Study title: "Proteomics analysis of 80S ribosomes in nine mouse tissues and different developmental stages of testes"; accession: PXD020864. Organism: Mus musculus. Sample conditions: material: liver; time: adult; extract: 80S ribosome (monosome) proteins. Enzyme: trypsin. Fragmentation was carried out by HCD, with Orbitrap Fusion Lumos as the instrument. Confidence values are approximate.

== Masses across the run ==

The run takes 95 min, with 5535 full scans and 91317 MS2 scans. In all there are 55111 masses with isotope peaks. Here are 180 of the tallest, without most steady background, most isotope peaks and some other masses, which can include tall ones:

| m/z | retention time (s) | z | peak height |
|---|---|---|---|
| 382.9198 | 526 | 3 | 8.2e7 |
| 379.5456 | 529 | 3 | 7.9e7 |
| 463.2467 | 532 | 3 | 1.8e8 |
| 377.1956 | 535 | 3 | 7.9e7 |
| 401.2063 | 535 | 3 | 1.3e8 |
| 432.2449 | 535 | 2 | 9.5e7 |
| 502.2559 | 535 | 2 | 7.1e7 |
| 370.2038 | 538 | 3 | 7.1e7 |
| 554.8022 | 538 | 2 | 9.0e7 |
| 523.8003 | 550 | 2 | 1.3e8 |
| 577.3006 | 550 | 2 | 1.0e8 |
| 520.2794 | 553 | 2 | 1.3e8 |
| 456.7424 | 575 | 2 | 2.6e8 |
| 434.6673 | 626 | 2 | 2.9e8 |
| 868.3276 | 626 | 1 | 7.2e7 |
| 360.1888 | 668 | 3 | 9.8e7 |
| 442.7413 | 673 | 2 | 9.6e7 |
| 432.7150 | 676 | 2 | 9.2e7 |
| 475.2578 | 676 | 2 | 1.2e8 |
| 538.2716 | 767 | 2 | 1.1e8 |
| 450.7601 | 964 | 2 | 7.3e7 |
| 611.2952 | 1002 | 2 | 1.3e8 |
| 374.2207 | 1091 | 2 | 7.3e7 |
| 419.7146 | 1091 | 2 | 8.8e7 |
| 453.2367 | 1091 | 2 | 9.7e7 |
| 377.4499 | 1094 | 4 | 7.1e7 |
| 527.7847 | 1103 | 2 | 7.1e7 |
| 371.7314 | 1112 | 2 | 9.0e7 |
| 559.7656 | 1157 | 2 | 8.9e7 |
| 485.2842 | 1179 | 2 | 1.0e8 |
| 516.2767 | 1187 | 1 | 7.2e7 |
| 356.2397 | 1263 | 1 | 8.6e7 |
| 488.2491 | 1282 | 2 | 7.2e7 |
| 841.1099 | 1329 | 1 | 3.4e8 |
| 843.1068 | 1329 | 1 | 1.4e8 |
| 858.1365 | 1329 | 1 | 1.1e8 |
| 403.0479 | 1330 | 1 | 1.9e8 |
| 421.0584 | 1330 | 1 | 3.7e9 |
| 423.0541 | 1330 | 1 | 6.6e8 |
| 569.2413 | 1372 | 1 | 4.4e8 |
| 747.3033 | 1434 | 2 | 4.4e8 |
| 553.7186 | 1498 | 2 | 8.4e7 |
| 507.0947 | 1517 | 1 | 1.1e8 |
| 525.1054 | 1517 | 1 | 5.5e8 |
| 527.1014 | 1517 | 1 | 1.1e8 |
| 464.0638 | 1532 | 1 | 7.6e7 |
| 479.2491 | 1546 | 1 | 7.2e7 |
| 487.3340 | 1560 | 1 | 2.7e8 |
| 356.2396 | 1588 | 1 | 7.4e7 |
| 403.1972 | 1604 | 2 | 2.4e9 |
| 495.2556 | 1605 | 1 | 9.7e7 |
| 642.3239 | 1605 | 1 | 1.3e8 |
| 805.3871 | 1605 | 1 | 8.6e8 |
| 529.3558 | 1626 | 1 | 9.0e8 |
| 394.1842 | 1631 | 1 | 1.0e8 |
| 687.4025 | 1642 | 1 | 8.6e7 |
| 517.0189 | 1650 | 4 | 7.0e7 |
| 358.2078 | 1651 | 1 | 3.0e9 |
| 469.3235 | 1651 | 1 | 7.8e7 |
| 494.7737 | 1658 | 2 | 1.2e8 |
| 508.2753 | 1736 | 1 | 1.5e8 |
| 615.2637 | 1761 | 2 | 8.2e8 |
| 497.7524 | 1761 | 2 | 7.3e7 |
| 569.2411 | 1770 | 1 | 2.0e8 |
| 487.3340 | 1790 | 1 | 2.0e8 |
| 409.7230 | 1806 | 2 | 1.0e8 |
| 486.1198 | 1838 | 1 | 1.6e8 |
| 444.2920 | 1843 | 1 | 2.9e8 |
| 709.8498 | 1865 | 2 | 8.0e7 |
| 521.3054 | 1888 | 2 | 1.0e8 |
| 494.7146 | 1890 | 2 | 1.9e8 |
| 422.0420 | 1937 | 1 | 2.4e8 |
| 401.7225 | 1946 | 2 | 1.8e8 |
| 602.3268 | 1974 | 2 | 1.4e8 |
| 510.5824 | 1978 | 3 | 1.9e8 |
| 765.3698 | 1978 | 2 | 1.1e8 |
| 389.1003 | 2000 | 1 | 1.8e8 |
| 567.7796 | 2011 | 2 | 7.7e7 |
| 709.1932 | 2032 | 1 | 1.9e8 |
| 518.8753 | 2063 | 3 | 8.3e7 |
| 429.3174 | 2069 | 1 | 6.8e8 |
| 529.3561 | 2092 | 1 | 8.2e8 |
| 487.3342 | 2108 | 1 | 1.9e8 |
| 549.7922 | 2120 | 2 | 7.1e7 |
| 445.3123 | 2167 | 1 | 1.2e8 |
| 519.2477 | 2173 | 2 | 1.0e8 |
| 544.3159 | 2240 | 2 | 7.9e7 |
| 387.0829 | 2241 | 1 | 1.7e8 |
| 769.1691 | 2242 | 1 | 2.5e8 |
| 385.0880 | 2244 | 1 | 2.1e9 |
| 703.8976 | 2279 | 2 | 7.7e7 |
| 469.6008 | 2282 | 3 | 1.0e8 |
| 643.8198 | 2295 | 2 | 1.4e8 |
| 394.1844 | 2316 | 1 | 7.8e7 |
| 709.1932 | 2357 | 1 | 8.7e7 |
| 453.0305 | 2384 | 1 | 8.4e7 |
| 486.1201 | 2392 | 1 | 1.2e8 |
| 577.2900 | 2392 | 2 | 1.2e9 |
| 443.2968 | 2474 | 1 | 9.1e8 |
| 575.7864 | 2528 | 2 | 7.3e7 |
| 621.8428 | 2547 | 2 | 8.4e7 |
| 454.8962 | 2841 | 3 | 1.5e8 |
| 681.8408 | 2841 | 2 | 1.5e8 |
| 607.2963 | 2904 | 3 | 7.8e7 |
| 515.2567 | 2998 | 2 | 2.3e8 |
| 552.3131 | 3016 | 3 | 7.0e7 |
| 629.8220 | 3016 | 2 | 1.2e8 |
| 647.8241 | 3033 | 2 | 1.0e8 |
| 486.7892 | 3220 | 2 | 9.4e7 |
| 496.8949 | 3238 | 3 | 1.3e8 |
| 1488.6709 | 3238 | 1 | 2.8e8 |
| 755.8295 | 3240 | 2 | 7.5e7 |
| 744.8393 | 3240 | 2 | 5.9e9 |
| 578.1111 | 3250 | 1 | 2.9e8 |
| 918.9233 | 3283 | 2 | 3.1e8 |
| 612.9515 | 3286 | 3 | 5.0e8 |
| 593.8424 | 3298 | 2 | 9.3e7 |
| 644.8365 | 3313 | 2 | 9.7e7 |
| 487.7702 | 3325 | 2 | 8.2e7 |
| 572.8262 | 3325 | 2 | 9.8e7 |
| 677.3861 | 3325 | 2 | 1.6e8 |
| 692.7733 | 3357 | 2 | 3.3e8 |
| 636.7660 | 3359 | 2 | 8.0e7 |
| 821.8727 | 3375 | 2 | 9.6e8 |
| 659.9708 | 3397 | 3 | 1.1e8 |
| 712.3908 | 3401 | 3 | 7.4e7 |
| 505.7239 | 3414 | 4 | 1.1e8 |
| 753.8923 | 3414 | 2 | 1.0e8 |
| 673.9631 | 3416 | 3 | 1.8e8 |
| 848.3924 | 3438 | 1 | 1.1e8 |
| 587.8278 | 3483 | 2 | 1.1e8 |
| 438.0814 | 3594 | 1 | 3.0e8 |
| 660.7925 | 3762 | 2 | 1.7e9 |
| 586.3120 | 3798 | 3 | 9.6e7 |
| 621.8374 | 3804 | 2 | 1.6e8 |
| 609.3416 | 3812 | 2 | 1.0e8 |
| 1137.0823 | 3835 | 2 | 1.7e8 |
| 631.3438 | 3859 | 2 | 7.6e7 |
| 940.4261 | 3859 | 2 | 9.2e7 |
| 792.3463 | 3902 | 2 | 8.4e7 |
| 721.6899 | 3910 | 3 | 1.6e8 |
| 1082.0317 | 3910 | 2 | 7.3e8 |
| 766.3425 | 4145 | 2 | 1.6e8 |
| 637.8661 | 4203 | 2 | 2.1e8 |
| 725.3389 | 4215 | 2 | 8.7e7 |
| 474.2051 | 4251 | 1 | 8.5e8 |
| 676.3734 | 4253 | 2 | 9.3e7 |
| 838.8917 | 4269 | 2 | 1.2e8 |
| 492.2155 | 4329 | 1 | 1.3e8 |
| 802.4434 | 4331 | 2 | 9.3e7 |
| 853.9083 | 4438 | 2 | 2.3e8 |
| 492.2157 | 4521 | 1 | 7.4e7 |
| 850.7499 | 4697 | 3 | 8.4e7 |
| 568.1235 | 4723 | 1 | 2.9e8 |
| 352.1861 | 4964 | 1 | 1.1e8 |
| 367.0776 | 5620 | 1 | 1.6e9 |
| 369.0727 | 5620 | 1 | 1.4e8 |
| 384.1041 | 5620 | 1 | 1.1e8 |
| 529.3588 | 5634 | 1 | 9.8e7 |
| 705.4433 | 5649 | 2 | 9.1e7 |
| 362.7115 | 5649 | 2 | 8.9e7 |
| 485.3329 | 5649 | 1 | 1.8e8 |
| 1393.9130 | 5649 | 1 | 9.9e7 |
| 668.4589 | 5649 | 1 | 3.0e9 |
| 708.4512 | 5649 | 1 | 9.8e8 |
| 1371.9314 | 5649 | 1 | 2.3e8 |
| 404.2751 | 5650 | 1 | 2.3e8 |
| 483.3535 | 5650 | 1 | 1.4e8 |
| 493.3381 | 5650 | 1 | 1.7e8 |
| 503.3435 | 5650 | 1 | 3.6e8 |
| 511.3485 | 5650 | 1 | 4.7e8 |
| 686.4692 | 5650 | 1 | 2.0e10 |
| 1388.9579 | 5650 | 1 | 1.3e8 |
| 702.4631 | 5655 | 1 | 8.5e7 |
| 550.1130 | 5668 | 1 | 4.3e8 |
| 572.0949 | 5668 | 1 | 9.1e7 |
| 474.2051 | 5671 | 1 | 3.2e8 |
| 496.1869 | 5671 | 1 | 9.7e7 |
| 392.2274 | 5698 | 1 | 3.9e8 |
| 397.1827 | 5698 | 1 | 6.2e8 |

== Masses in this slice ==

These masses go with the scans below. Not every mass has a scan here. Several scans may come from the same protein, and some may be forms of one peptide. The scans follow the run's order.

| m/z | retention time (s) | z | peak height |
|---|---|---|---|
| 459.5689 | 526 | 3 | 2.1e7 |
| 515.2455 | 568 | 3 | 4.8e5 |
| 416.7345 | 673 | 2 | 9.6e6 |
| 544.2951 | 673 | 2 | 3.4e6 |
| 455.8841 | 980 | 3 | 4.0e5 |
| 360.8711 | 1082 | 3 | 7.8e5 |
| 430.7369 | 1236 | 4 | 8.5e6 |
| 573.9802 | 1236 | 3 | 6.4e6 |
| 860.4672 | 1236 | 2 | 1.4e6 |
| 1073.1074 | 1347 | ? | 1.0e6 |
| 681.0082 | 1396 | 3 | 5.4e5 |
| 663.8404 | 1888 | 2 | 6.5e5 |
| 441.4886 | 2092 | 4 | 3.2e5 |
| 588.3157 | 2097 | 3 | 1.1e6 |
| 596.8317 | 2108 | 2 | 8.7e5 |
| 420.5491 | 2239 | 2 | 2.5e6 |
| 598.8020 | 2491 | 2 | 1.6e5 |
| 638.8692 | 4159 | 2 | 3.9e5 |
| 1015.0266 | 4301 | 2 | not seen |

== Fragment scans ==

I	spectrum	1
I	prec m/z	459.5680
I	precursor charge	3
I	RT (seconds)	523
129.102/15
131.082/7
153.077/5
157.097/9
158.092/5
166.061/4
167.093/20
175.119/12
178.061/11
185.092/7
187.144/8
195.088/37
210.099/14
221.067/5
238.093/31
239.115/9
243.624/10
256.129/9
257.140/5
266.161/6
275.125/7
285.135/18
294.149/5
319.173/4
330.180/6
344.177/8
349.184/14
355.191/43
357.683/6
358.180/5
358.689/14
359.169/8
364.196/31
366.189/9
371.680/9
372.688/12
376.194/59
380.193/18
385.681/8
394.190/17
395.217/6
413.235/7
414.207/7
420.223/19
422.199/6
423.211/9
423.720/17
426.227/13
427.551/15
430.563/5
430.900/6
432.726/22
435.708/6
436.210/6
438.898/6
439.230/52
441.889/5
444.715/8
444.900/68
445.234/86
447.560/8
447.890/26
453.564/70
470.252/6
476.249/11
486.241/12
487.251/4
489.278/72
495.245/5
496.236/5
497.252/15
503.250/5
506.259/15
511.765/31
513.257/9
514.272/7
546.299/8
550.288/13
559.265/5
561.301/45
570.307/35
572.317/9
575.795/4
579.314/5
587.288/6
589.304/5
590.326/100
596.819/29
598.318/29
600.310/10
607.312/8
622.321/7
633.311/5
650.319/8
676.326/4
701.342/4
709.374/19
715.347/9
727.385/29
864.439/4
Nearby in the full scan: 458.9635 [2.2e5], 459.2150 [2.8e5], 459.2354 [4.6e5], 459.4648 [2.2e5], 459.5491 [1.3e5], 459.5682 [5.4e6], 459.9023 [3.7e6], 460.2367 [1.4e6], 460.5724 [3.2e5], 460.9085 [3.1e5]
Marked peaks:
y1-NH3: 158.09
y1: 175.12
a2: 210.10
b2: 238.09
internal HT: 239.12
internal FH-CO: 257.14
internal HK: 266.16
internal HH: 275.13
internal FH: 285.14
y3: 319.17
y7-H2O++: 355.19
y4-H2O: 358.18
y4-NH3: 359.17
y7++: 364.20
b3: 366.19
y4: 376.19
b6-NH3++: 385.68
b6++: 394.19
y8-H2O++: 423.72
y11+++: 426.23
y8++: 432.73
b7-H2O++: 435.71
b7++: 444.72
precursor-H2O+++: 453.56
y5: 489.28
b4-H2O: 495.25
y9-H2O++: 497.25
y9++: 506.26
b4: 513.26
internal HKFH: 550.29
y10-H2O++: 561.30
y10++: 570.31
y6-H2O: 572.32
y6: 590.33
a5: 622.32
b5: 650.32
y7-H2O: 709.37
y7: 727.39
y8: 864.44
Leading candidate: (carb)-GHKFHHTIGGSR
ID confidence: 75%
Other contenders: none close
Source protein: Large ribosomal subunit protein eL15 (Rpl15, Q9CZM2), if the peptide is right

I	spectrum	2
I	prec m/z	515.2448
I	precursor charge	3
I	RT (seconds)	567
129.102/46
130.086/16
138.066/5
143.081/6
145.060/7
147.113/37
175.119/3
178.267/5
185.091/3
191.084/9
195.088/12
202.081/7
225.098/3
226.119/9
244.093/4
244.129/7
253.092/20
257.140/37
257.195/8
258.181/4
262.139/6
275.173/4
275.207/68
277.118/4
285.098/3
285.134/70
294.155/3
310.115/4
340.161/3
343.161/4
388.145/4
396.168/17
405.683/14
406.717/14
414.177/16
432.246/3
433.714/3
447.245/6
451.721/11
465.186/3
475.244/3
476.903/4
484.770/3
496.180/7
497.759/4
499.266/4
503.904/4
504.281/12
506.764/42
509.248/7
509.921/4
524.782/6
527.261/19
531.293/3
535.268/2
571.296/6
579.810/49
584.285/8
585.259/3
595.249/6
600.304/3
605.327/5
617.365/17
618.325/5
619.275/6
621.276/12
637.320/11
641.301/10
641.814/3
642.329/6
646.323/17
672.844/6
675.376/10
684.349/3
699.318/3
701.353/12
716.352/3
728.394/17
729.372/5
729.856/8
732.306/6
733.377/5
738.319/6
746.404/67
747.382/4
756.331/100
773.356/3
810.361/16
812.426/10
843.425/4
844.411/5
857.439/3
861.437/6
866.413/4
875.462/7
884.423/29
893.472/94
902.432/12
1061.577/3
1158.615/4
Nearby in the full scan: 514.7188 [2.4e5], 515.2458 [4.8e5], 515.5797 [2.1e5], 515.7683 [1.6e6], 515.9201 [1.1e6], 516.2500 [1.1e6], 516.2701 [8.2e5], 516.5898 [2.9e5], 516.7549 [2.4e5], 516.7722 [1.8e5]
Marked peaks:
y1-H2O: 129.10
y1-NH3: 130.09
y1: 147.11
a2: 225.10
y2-H2O: 244.13
b2: 253.09
y2: 262.14
b3: 310.12
y8++: 406.72
y4: 432.25
y9++: 475.24
y14+++: 476.90
b5: 496.18
precursor-H2O+++: 509.25
y10++: 524.78
b12++: 585.26
b6: 595.25
y13-H2O++: 637.32
y13++: 646.32
b14++: 699.32
b7: 732.31
y8: 812.43
Leading candidate: DHGADVHHGSVGLDK
ID confidence: 99%
Other contenders: none close
Source protein: Multiple coagulation factor deficiency protein 2 homolog (Mcfd2, Q8K5B2)

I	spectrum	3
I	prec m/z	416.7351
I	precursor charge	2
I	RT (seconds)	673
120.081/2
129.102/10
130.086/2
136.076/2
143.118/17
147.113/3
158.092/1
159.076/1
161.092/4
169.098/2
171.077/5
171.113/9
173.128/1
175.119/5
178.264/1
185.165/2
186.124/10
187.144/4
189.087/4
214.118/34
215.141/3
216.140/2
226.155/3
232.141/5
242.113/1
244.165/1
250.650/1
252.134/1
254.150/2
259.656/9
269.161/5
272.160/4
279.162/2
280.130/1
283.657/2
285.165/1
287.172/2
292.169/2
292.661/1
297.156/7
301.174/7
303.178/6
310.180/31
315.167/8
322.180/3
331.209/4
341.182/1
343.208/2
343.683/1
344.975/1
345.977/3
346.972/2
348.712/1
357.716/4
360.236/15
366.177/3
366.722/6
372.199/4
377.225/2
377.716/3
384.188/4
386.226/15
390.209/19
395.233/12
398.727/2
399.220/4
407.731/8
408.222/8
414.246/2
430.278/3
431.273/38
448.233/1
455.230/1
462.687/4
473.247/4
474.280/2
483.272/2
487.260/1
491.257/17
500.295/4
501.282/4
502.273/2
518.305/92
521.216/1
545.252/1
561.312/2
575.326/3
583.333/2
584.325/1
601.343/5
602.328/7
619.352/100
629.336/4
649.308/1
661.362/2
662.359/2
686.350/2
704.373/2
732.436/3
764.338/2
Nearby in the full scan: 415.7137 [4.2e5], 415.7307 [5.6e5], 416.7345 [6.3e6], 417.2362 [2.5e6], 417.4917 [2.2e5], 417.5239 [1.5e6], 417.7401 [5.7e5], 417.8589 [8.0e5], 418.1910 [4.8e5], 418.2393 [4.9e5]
Marked peaks:
y1-H2O: 129.10
y1-NH3: 130.09
y1: 147.11
internal SA: 159.08
internal TS-CO: 161.09
internal TS-H2O: 171.08
a2: 186.12
internal LT-CO: 187.14
internal TS: 189.09
b2: 214.12
internal LT: 215.14
y4++: 216.14
y5-H2O++: 250.65
y5++: 259.66
internal AGR: 285.17
a3: 287.17
b3-H2O: 297.16
y6-H2O++: 301.17
y6++: 310.18
b3: 315.17
y3-NH3: 343.21
b7++: 343.68
y7-H2O++: 357.72
y3: 360.24
y7++: 366.72
internal SAGR: 372.20
b4-H2O: 384.19
precursor-H2O++: 407.73
precursor-NH3++: 408.22
y4-NH3: 414.25
y4: 431.27
b5-H2O: 455.23
y5-H2O: 500.30
y5-NH3: 501.28
y5: 518.31
y6-H2O: 601.34
y6-NH3: 602.33
y6: 619.35
y7: 732.44
Leading candidate: (carb)-GLTSAGRK
ID confidence: 90%
Other contenders: none close
Source protein: Large ribosomal subunit protein eL15 (Rpl15, Q9CZM2)

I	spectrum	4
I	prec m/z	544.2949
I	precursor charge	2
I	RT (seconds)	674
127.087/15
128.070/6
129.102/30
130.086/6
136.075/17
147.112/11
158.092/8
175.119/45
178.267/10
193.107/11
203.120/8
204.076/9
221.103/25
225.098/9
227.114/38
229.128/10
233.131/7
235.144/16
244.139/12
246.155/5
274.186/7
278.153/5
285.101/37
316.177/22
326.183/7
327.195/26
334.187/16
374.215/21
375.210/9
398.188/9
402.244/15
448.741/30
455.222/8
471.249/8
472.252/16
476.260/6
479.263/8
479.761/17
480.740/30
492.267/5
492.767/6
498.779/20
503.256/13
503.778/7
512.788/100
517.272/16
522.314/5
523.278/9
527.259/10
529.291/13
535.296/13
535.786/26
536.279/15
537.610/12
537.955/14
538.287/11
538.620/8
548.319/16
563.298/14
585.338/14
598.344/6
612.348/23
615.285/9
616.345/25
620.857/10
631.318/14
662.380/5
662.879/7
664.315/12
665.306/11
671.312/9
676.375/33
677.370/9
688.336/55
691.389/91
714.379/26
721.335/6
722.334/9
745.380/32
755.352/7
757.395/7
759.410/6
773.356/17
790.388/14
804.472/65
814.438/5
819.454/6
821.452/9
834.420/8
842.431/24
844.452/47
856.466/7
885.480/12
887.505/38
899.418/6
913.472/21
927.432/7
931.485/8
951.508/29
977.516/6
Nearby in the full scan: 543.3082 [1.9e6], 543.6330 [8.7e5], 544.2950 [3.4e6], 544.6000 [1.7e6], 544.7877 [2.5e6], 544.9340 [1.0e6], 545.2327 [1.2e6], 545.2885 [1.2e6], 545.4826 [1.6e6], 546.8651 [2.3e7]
Marked peaks:
y1-NH3: 158.09
y1: 175.12
b2-NH3: 227.11
y2-NH3: 229.13
b2: 244.14
y2: 246.16
b3-NH3: 326.18
y3: 374.22
b4-NH3: 455.22
internal VEIE: 471.25
b4: 472.25
y8-NH3++: 492.27
y8-NH3++ M+1: 492.77
y4: 503.26
precursor-H2O++: 535.30
precursor-NH3++: 535.79
b5: 585.34
y5: 616.35
b6: 714.38
y6: 745.38
a7: 814.44
b7: 842.43
y7: 844.45
a8: 885.48
b8: 913.47
Leading candidate: SRVEIEQAR
ID confidence: 99%
Other contenders: none close
Source protein: Acyl-CoA dehydrogenase family member 10 (Acad10, Q8K370)

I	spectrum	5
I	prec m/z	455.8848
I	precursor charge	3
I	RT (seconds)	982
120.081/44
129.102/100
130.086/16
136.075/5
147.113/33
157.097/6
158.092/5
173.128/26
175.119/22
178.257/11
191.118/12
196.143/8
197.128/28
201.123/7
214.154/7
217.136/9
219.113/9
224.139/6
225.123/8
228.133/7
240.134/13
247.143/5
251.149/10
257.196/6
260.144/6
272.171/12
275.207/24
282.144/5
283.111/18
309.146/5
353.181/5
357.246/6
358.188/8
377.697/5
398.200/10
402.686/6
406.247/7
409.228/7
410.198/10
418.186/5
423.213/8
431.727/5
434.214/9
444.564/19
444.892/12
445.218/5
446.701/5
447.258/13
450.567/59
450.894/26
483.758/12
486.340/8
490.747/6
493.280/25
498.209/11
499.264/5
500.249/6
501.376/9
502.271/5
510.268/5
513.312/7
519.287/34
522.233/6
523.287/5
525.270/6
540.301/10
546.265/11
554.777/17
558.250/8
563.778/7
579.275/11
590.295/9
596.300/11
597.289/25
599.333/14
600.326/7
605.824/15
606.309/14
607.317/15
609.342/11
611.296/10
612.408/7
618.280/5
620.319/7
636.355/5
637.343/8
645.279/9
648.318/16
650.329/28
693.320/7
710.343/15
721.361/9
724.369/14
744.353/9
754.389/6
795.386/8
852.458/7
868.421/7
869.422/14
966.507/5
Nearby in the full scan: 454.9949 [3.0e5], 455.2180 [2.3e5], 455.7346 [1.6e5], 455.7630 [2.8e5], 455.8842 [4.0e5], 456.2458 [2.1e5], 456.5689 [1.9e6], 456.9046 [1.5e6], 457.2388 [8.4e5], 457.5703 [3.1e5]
Marked peaks:
immonium F: 120.08
y1-H2O: 129.10
y1-NH3: 130.09
y1: 147.11
b2: 251.15
y4++: 260.14
y10+++: 418.19
b4: 498.21
y4: 519.29
y9++: 558.25
b5: 645.28
y5: 650.33
y6: 721.36
y7: 868.42
Leading candidate: IHSC(cam)FAMTDRK
ID confidence: 99%
Other contenders: none close
Source protein: a variant or close relative of Acyl-CoA dehydrogenase family member 10 (Acad10, Q8K370)
Likely co-fragmented peptide: QLEKDFNSMKK/3 at m/z 456.57, with y2 275.21, y3 406.25, y4 493.28, y5 607.32, y6 754.39

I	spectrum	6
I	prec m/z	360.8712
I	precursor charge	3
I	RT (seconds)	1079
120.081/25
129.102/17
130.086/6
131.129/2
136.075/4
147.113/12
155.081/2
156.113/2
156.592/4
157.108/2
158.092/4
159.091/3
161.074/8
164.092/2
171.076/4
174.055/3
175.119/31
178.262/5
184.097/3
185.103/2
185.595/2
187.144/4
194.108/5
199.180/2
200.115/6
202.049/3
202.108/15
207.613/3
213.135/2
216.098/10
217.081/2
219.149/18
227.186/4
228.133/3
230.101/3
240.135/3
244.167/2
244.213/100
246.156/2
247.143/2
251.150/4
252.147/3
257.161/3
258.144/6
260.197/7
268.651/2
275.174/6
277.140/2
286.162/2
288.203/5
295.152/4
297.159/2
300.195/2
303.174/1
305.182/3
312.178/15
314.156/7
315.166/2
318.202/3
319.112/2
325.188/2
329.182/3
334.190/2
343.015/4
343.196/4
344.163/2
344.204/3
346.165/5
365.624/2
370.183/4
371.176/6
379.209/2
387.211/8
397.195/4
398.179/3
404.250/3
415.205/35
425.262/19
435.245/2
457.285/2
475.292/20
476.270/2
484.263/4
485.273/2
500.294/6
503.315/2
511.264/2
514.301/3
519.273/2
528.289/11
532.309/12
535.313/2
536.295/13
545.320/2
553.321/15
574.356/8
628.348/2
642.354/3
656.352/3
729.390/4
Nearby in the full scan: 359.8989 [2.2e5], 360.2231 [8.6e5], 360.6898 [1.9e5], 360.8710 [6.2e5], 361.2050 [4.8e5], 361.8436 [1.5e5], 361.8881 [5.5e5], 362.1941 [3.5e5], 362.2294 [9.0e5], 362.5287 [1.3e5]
Marked peaks:
y2++: 156.59
y1-H2O: 157.11
y1-NH3: 158.09
y1: 175.12
b1: 200.12
y3++: 213.14
y4-NH3++: 268.65
a2: 286.16
y2-NH3: 295.15
y2: 312.18
b2: 314.16
internal TLQ-H2O: 325.19
internal NTL: 329.18
internal TLQ: 343.20
internal QLH: 379.21
a3: 387.21
b3-H2O: 397.20
b3-NH3: 398.18
b3: 415.21
y3: 425.26
a4: 500.29
b4-NH3: 511.26
b4: 528.29
y4-H2O: 535.31
y4-NH3: 536.30
y4: 553.32
b5: 656.35
Leading candidate: (carb)-RNTLQLHR
ID confidence: 85%
Other contenders: none close
Source protein: Large ribosomal subunit protein eL15 (Rpl15, Q9CZM2)

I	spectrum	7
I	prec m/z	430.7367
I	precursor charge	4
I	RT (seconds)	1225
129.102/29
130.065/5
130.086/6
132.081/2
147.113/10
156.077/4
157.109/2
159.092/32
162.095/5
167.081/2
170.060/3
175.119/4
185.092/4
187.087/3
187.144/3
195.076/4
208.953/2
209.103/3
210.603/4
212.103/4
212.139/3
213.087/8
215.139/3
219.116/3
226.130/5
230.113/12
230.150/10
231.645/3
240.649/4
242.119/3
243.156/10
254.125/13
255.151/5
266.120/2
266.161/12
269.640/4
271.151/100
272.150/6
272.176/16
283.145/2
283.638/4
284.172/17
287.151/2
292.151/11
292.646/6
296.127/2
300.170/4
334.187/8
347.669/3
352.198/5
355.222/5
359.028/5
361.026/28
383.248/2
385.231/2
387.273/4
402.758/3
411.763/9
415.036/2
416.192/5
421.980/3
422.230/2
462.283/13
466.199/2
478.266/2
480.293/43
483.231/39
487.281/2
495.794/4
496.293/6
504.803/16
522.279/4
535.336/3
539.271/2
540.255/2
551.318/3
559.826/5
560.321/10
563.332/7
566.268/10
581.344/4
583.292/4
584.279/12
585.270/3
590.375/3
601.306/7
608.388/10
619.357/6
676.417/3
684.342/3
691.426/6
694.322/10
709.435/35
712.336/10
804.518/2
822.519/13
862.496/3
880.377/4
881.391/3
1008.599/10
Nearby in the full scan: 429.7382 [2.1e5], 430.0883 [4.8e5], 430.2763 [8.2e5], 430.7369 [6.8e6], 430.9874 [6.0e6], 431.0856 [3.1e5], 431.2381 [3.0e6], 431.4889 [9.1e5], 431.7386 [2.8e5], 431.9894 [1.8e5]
Marked peaks:
y1-H2O: 129.10
y1-NH3: 130.09
y1: 147.11
immonium W: 159.09
internal PD-CO: 185.09
internal IT-CO: 187.14
internal NP: 212.10
internal TK-H2O: 212.14
internal PD: 213.09
internal IT: 215.14
internal TQ: 230.11
internal TK: 230.15
y4++: 240.65
b4++: 242.12
a2: 243.16
b2-NH3: 254.13
y2-H2O: 266.16
b2: 271.15
internal WI-CO: 272.18
b5-H2O++: 283.64
y2: 284.17
b5++: 292.65
internal WI: 300.17
internal PVH: 334.19
b6-H2O++: 347.67
y6++: 355.22
y7-H2O++: 402.76
y7++: 411.76
internal TQW: 416.19
y4-H2O: 462.28
b4-NH3: 466.20
y4: 480.29
b4: 483.23
y8-H2O++: 495.79
y8-NH3++: 496.29
y8++: 504.80
y9-H2O++: 559.83
y9-NH3++: 560.32
b5-H2O: 566.27
b5: 584.28
y5: 608.39
y10++: 619.36
a6: 684.34
y6-H2O: 691.43
b6-H2O: 694.32
y6: 709.44
b6: 712.34
y7: 822.52
b7-NH3: 881.39
y8: 1008.60
Leading candidate: RNPDTQWITKPVHK
ID confidence: 99%
Other contenders: none close
Source protein: Large ribosomal subunit protein eL15 (Rpl15, Q9CZM2)

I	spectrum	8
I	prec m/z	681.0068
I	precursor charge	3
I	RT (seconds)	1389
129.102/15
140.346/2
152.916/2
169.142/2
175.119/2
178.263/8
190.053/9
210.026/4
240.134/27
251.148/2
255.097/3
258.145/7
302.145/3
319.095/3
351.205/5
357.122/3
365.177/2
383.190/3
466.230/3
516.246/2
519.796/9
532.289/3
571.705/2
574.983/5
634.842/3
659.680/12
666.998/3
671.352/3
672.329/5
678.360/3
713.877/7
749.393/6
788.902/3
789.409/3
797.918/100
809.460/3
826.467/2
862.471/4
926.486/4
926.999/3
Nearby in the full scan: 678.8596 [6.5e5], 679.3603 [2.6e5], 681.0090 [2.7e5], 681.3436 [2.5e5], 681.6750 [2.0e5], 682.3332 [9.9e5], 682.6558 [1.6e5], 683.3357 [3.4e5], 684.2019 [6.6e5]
Marked peaks:
y1: 175.12
b1: 190.05
internal PAA: 240.13
b2-CH4SO: 255.10
internal EK: 258.15
b2: 319.10
b3-CH4SO: 383.19
y10++: 519.80
y17+++: 574.98
y12++: 634.84
precursor-CH4SO+++: 659.68
y13++: 678.36
y14++: 713.88
y15++: 749.39
y16-H2O++: 788.90
y16-NH3++: 789.41
y16++: 797.92
y18++: 926.49
Leading candidate: (ac)-M(ox)EKPAASTEPQGSRPALGR
ID confidence: 99%
Other contenders: none close
Source protein: START domain-containing protein 10 (Stard10, Q9JMD3)

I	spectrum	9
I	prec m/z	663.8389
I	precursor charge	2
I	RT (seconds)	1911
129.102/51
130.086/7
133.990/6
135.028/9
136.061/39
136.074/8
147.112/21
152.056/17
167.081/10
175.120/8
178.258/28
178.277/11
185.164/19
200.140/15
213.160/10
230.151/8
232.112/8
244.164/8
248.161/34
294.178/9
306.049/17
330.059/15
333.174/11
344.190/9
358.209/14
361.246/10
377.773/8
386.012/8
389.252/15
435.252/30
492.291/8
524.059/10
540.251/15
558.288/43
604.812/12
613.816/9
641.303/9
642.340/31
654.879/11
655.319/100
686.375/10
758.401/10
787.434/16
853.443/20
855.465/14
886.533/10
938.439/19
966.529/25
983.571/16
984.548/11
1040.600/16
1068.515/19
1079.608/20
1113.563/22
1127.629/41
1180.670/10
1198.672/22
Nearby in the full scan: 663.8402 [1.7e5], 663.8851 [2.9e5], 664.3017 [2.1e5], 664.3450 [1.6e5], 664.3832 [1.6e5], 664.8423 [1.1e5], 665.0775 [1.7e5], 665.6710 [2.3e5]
Marked peaks: none made
Leading candidate: no peptide assigned

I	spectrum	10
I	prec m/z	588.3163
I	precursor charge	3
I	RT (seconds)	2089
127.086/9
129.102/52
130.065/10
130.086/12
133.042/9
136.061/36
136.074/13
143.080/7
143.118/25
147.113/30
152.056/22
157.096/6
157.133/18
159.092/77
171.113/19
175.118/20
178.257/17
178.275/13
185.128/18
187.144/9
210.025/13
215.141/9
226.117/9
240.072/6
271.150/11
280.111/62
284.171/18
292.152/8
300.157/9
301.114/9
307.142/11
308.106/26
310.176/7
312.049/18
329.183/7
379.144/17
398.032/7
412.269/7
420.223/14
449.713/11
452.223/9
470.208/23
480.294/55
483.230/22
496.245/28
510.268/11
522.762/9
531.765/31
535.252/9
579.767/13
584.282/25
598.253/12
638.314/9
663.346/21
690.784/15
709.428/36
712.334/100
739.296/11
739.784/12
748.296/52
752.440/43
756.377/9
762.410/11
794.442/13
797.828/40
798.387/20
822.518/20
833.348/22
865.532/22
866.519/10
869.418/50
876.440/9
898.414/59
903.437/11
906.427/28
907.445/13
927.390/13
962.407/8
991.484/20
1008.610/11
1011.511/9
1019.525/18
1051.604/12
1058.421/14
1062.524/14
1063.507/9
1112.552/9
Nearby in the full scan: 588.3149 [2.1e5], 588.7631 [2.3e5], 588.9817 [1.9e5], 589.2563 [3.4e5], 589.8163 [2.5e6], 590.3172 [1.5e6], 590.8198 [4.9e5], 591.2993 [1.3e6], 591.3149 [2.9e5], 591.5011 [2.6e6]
Compared with scan 7, this peptide measures about 43.01 Da heavier. Recurring here: that scan's b2, b4, b5, b6, y1, y2 and y4. Moved by the same mass: that scan's y6 to 752.44, y7 to 865.53, y8 to 1051.60.
Marked peaks:
y1-H2O: 129.10
y1-NH3: 130.09
y1: 147.11
immonium W: 159.09
b2: 271.15
y2: 284.17
b7++: 449.71
y4: 480.29
b4: 483.23
b5: 584.28
b6: 712.33
y6: 752.44
y7: 865.53
b7: 898.41
b8: 1011.51
y8: 1051.60
b9: 1112.55
Leading candidate: RNPDTQWITK(carb)PVHK
ID confidence: 90%
Other contenders: none close
Source protein: Large ribosomal subunit protein eL15 (Rpl15, Q9CZM2)

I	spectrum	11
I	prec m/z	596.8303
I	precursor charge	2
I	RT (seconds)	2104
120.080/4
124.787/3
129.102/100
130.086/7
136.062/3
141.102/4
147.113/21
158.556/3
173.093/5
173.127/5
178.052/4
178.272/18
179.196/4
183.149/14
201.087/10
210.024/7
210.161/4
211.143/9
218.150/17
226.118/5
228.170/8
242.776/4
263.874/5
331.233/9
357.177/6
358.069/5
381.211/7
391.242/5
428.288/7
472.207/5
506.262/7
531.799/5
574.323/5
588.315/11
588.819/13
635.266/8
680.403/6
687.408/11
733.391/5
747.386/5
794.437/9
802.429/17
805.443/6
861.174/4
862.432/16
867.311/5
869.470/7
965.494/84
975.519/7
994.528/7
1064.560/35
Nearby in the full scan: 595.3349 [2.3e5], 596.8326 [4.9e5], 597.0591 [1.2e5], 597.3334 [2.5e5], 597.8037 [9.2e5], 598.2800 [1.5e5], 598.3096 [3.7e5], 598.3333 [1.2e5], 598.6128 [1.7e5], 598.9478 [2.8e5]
Marked peaks:
y1-H2O: 129.10
y1-NH3: 130.09
y1: 147.11
b2-H2O: 210.16
b2-NH3: 211.14
y2: 218.15
b2: 228.17
y3: 331.23
internal LNE: 357.18
internal DLNE: 472.21
b4: 506.26
y5: 574.32
precursor-NH3++: 588.32
precursor-NH3++ M+1: 588.82
y6: 687.41
b6: 733.39
y7: 802.43
b7: 862.43
y8: 965.49
b8: 975.52
y9: 1064.56
Leading candidate: KVYDLNEIAK
ID confidence: 99%
Other contenders: none close
Source protein: Ester hydrolase C11orf54 homolog (Q91V76)

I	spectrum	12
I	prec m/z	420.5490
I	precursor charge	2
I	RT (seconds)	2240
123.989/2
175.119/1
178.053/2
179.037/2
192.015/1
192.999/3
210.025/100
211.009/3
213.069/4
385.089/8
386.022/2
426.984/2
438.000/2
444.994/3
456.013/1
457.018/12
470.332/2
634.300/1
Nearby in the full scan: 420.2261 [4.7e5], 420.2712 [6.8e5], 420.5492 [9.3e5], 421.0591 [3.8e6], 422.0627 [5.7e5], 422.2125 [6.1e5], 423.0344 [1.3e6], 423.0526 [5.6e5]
Marked peaks: none made
Leading candidate: not identified

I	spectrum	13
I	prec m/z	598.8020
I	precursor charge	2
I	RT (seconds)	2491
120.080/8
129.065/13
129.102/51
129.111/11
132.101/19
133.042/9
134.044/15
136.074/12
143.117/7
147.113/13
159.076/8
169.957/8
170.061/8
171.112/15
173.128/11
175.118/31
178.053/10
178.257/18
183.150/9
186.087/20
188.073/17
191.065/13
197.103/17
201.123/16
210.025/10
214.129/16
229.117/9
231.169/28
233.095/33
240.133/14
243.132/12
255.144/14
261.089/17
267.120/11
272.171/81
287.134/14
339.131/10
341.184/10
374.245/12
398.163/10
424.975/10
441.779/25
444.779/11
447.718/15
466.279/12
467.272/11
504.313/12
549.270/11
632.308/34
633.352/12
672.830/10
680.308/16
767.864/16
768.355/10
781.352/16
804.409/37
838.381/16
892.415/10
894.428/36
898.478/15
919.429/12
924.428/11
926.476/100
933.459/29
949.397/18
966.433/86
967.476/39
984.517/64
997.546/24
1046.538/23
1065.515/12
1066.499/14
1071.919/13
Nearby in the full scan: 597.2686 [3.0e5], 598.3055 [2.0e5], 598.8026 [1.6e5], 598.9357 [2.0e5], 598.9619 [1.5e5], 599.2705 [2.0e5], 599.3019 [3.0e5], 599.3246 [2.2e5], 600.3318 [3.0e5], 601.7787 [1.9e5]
Marked peaks:
y1: 132.10
immonium Y: 136.07
y2: 231.17
b4: 549.27
b5: 680.31
b6: 781.35
b7: 838.38
b8-NH3: 949.40
b8: 966.43
b9: 1065.52
Leading candidate: KYQEMTGQVL
ID confidence: 99%
Other contenders: none close
Source protein: Thyroid hormone-inducible hepatic protein (Thrsp, Q62264)

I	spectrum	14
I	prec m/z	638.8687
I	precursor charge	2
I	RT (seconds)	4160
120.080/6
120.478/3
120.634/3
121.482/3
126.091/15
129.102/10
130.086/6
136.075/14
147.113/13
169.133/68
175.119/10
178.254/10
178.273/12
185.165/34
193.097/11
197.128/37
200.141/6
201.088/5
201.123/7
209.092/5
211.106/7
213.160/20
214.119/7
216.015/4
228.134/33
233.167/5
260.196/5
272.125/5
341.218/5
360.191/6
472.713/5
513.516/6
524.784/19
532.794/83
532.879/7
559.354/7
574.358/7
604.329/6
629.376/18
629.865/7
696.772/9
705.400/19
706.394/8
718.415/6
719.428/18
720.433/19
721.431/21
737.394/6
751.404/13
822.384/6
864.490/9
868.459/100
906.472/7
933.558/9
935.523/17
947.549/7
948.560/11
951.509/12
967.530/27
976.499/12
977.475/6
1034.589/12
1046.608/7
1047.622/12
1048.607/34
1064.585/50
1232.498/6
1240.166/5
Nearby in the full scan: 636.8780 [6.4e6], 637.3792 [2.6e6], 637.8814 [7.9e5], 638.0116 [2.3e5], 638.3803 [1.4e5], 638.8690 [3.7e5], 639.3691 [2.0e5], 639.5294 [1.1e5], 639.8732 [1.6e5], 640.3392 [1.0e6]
Marked peaks:
y1-H2O: 129.10
y1-NH3: 130.09
immonium Y: 136.08
y1: 147.11
a2: 185.17
b2: 213.16
y2: 260.20
internal PVY: 360.19
y9++: 532.79
y5: 574.36
precursor-H2O++: 629.87
y6: 705.40
y7: 868.46
y8: 967.53
y9: 1064.59
Leading candidate: VLPVYMNSLLK
ID confidence: 99%
Other contenders: none close
Source protein: SEC24 homolog D, COPII coat complex component (Sec24d, Q6NXL1)

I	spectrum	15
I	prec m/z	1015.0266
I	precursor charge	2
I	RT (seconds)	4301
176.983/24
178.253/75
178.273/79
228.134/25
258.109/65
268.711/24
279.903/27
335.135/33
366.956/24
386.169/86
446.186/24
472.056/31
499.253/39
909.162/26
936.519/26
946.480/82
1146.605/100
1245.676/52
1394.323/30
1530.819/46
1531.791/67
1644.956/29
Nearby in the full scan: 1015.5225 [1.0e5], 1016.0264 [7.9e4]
Marked peaks:
internal VQ: 228.13
b2: 258.11
b3: 386.17
internal EC(cam)R: 446.19
b4: 499.25
y8: 946.48
y10: 1146.61
y11: 1245.68
y14: 1530.82
Leading candidate: (carb)-DVQIGDIVTVGEC(cam)RPLSK
ID confidence: 40%
Other contenders: none close
Source protein: Small ribosomal subunit protein uS17 (Rps11, P62281), if the peptide is right

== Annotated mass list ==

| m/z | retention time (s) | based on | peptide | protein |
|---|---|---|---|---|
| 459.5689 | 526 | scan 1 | (carb)-GHKFHHTIGGSR (uncertain) | Rpl15, if the peptide is right |
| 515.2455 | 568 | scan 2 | DHGADVHHGSVGLDK | Mcfd2 |
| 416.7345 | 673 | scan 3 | (carb)-GLTSAGRK | Rpl15 |
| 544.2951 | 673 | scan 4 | SRVEIEQAR | Acad10 |
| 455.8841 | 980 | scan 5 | IHSC(cam)FAMTDRK | a variant or close relative of Acad10 |
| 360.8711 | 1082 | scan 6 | (carb)-RNTLQLHR | Rpl15 |
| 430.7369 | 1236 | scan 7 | RNPDTQWITKPVHK | Rpl15 |
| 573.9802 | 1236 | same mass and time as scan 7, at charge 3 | RNPDTQWITKPVHK | Rpl15 |
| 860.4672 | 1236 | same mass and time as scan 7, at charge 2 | RNPDTQWITKPVHK | Rpl15 |
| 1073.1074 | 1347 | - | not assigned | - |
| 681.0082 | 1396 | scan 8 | (ac)-M(ox)EKPAASTEPQGSRPALGR | Stard10 |
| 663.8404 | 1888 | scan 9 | not assigned | - |
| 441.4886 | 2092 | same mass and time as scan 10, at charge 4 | RNPDTQWITK(carb)PVHK | Rpl15 |
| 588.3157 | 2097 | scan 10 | RNPDTQWITK(carb)PVHK | Rpl15 |
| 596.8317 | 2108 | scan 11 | KVYDLNEIAK | Ester hydrolase C11orf54 homolog (Q91V76) |
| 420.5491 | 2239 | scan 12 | not assigned | - |
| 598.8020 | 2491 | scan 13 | KYQEMTGQVL | Thrsp |
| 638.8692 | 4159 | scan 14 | VLPVYMNSLLK | Sec24d |
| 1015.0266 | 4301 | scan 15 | (carb)-DVQIGDIVTVGEC(cam)RPLSK (only a guess) | Rps11, if the peptide is right |

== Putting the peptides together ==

- Scans 3, 6, 7 and 10: 3 peptides of Large ribosomal subunit protein eL15 (Rpl15, Q9CZM2). These scans cover residues 144-157, 163-170 and 195-202 of its 204 residues. Scan 1 may belong here too.
- Scans 4 and 5: 2 peptides of Acyl-CoA dehydrogenase family member 10 (Acad10, Q8K370) or of its close relatives.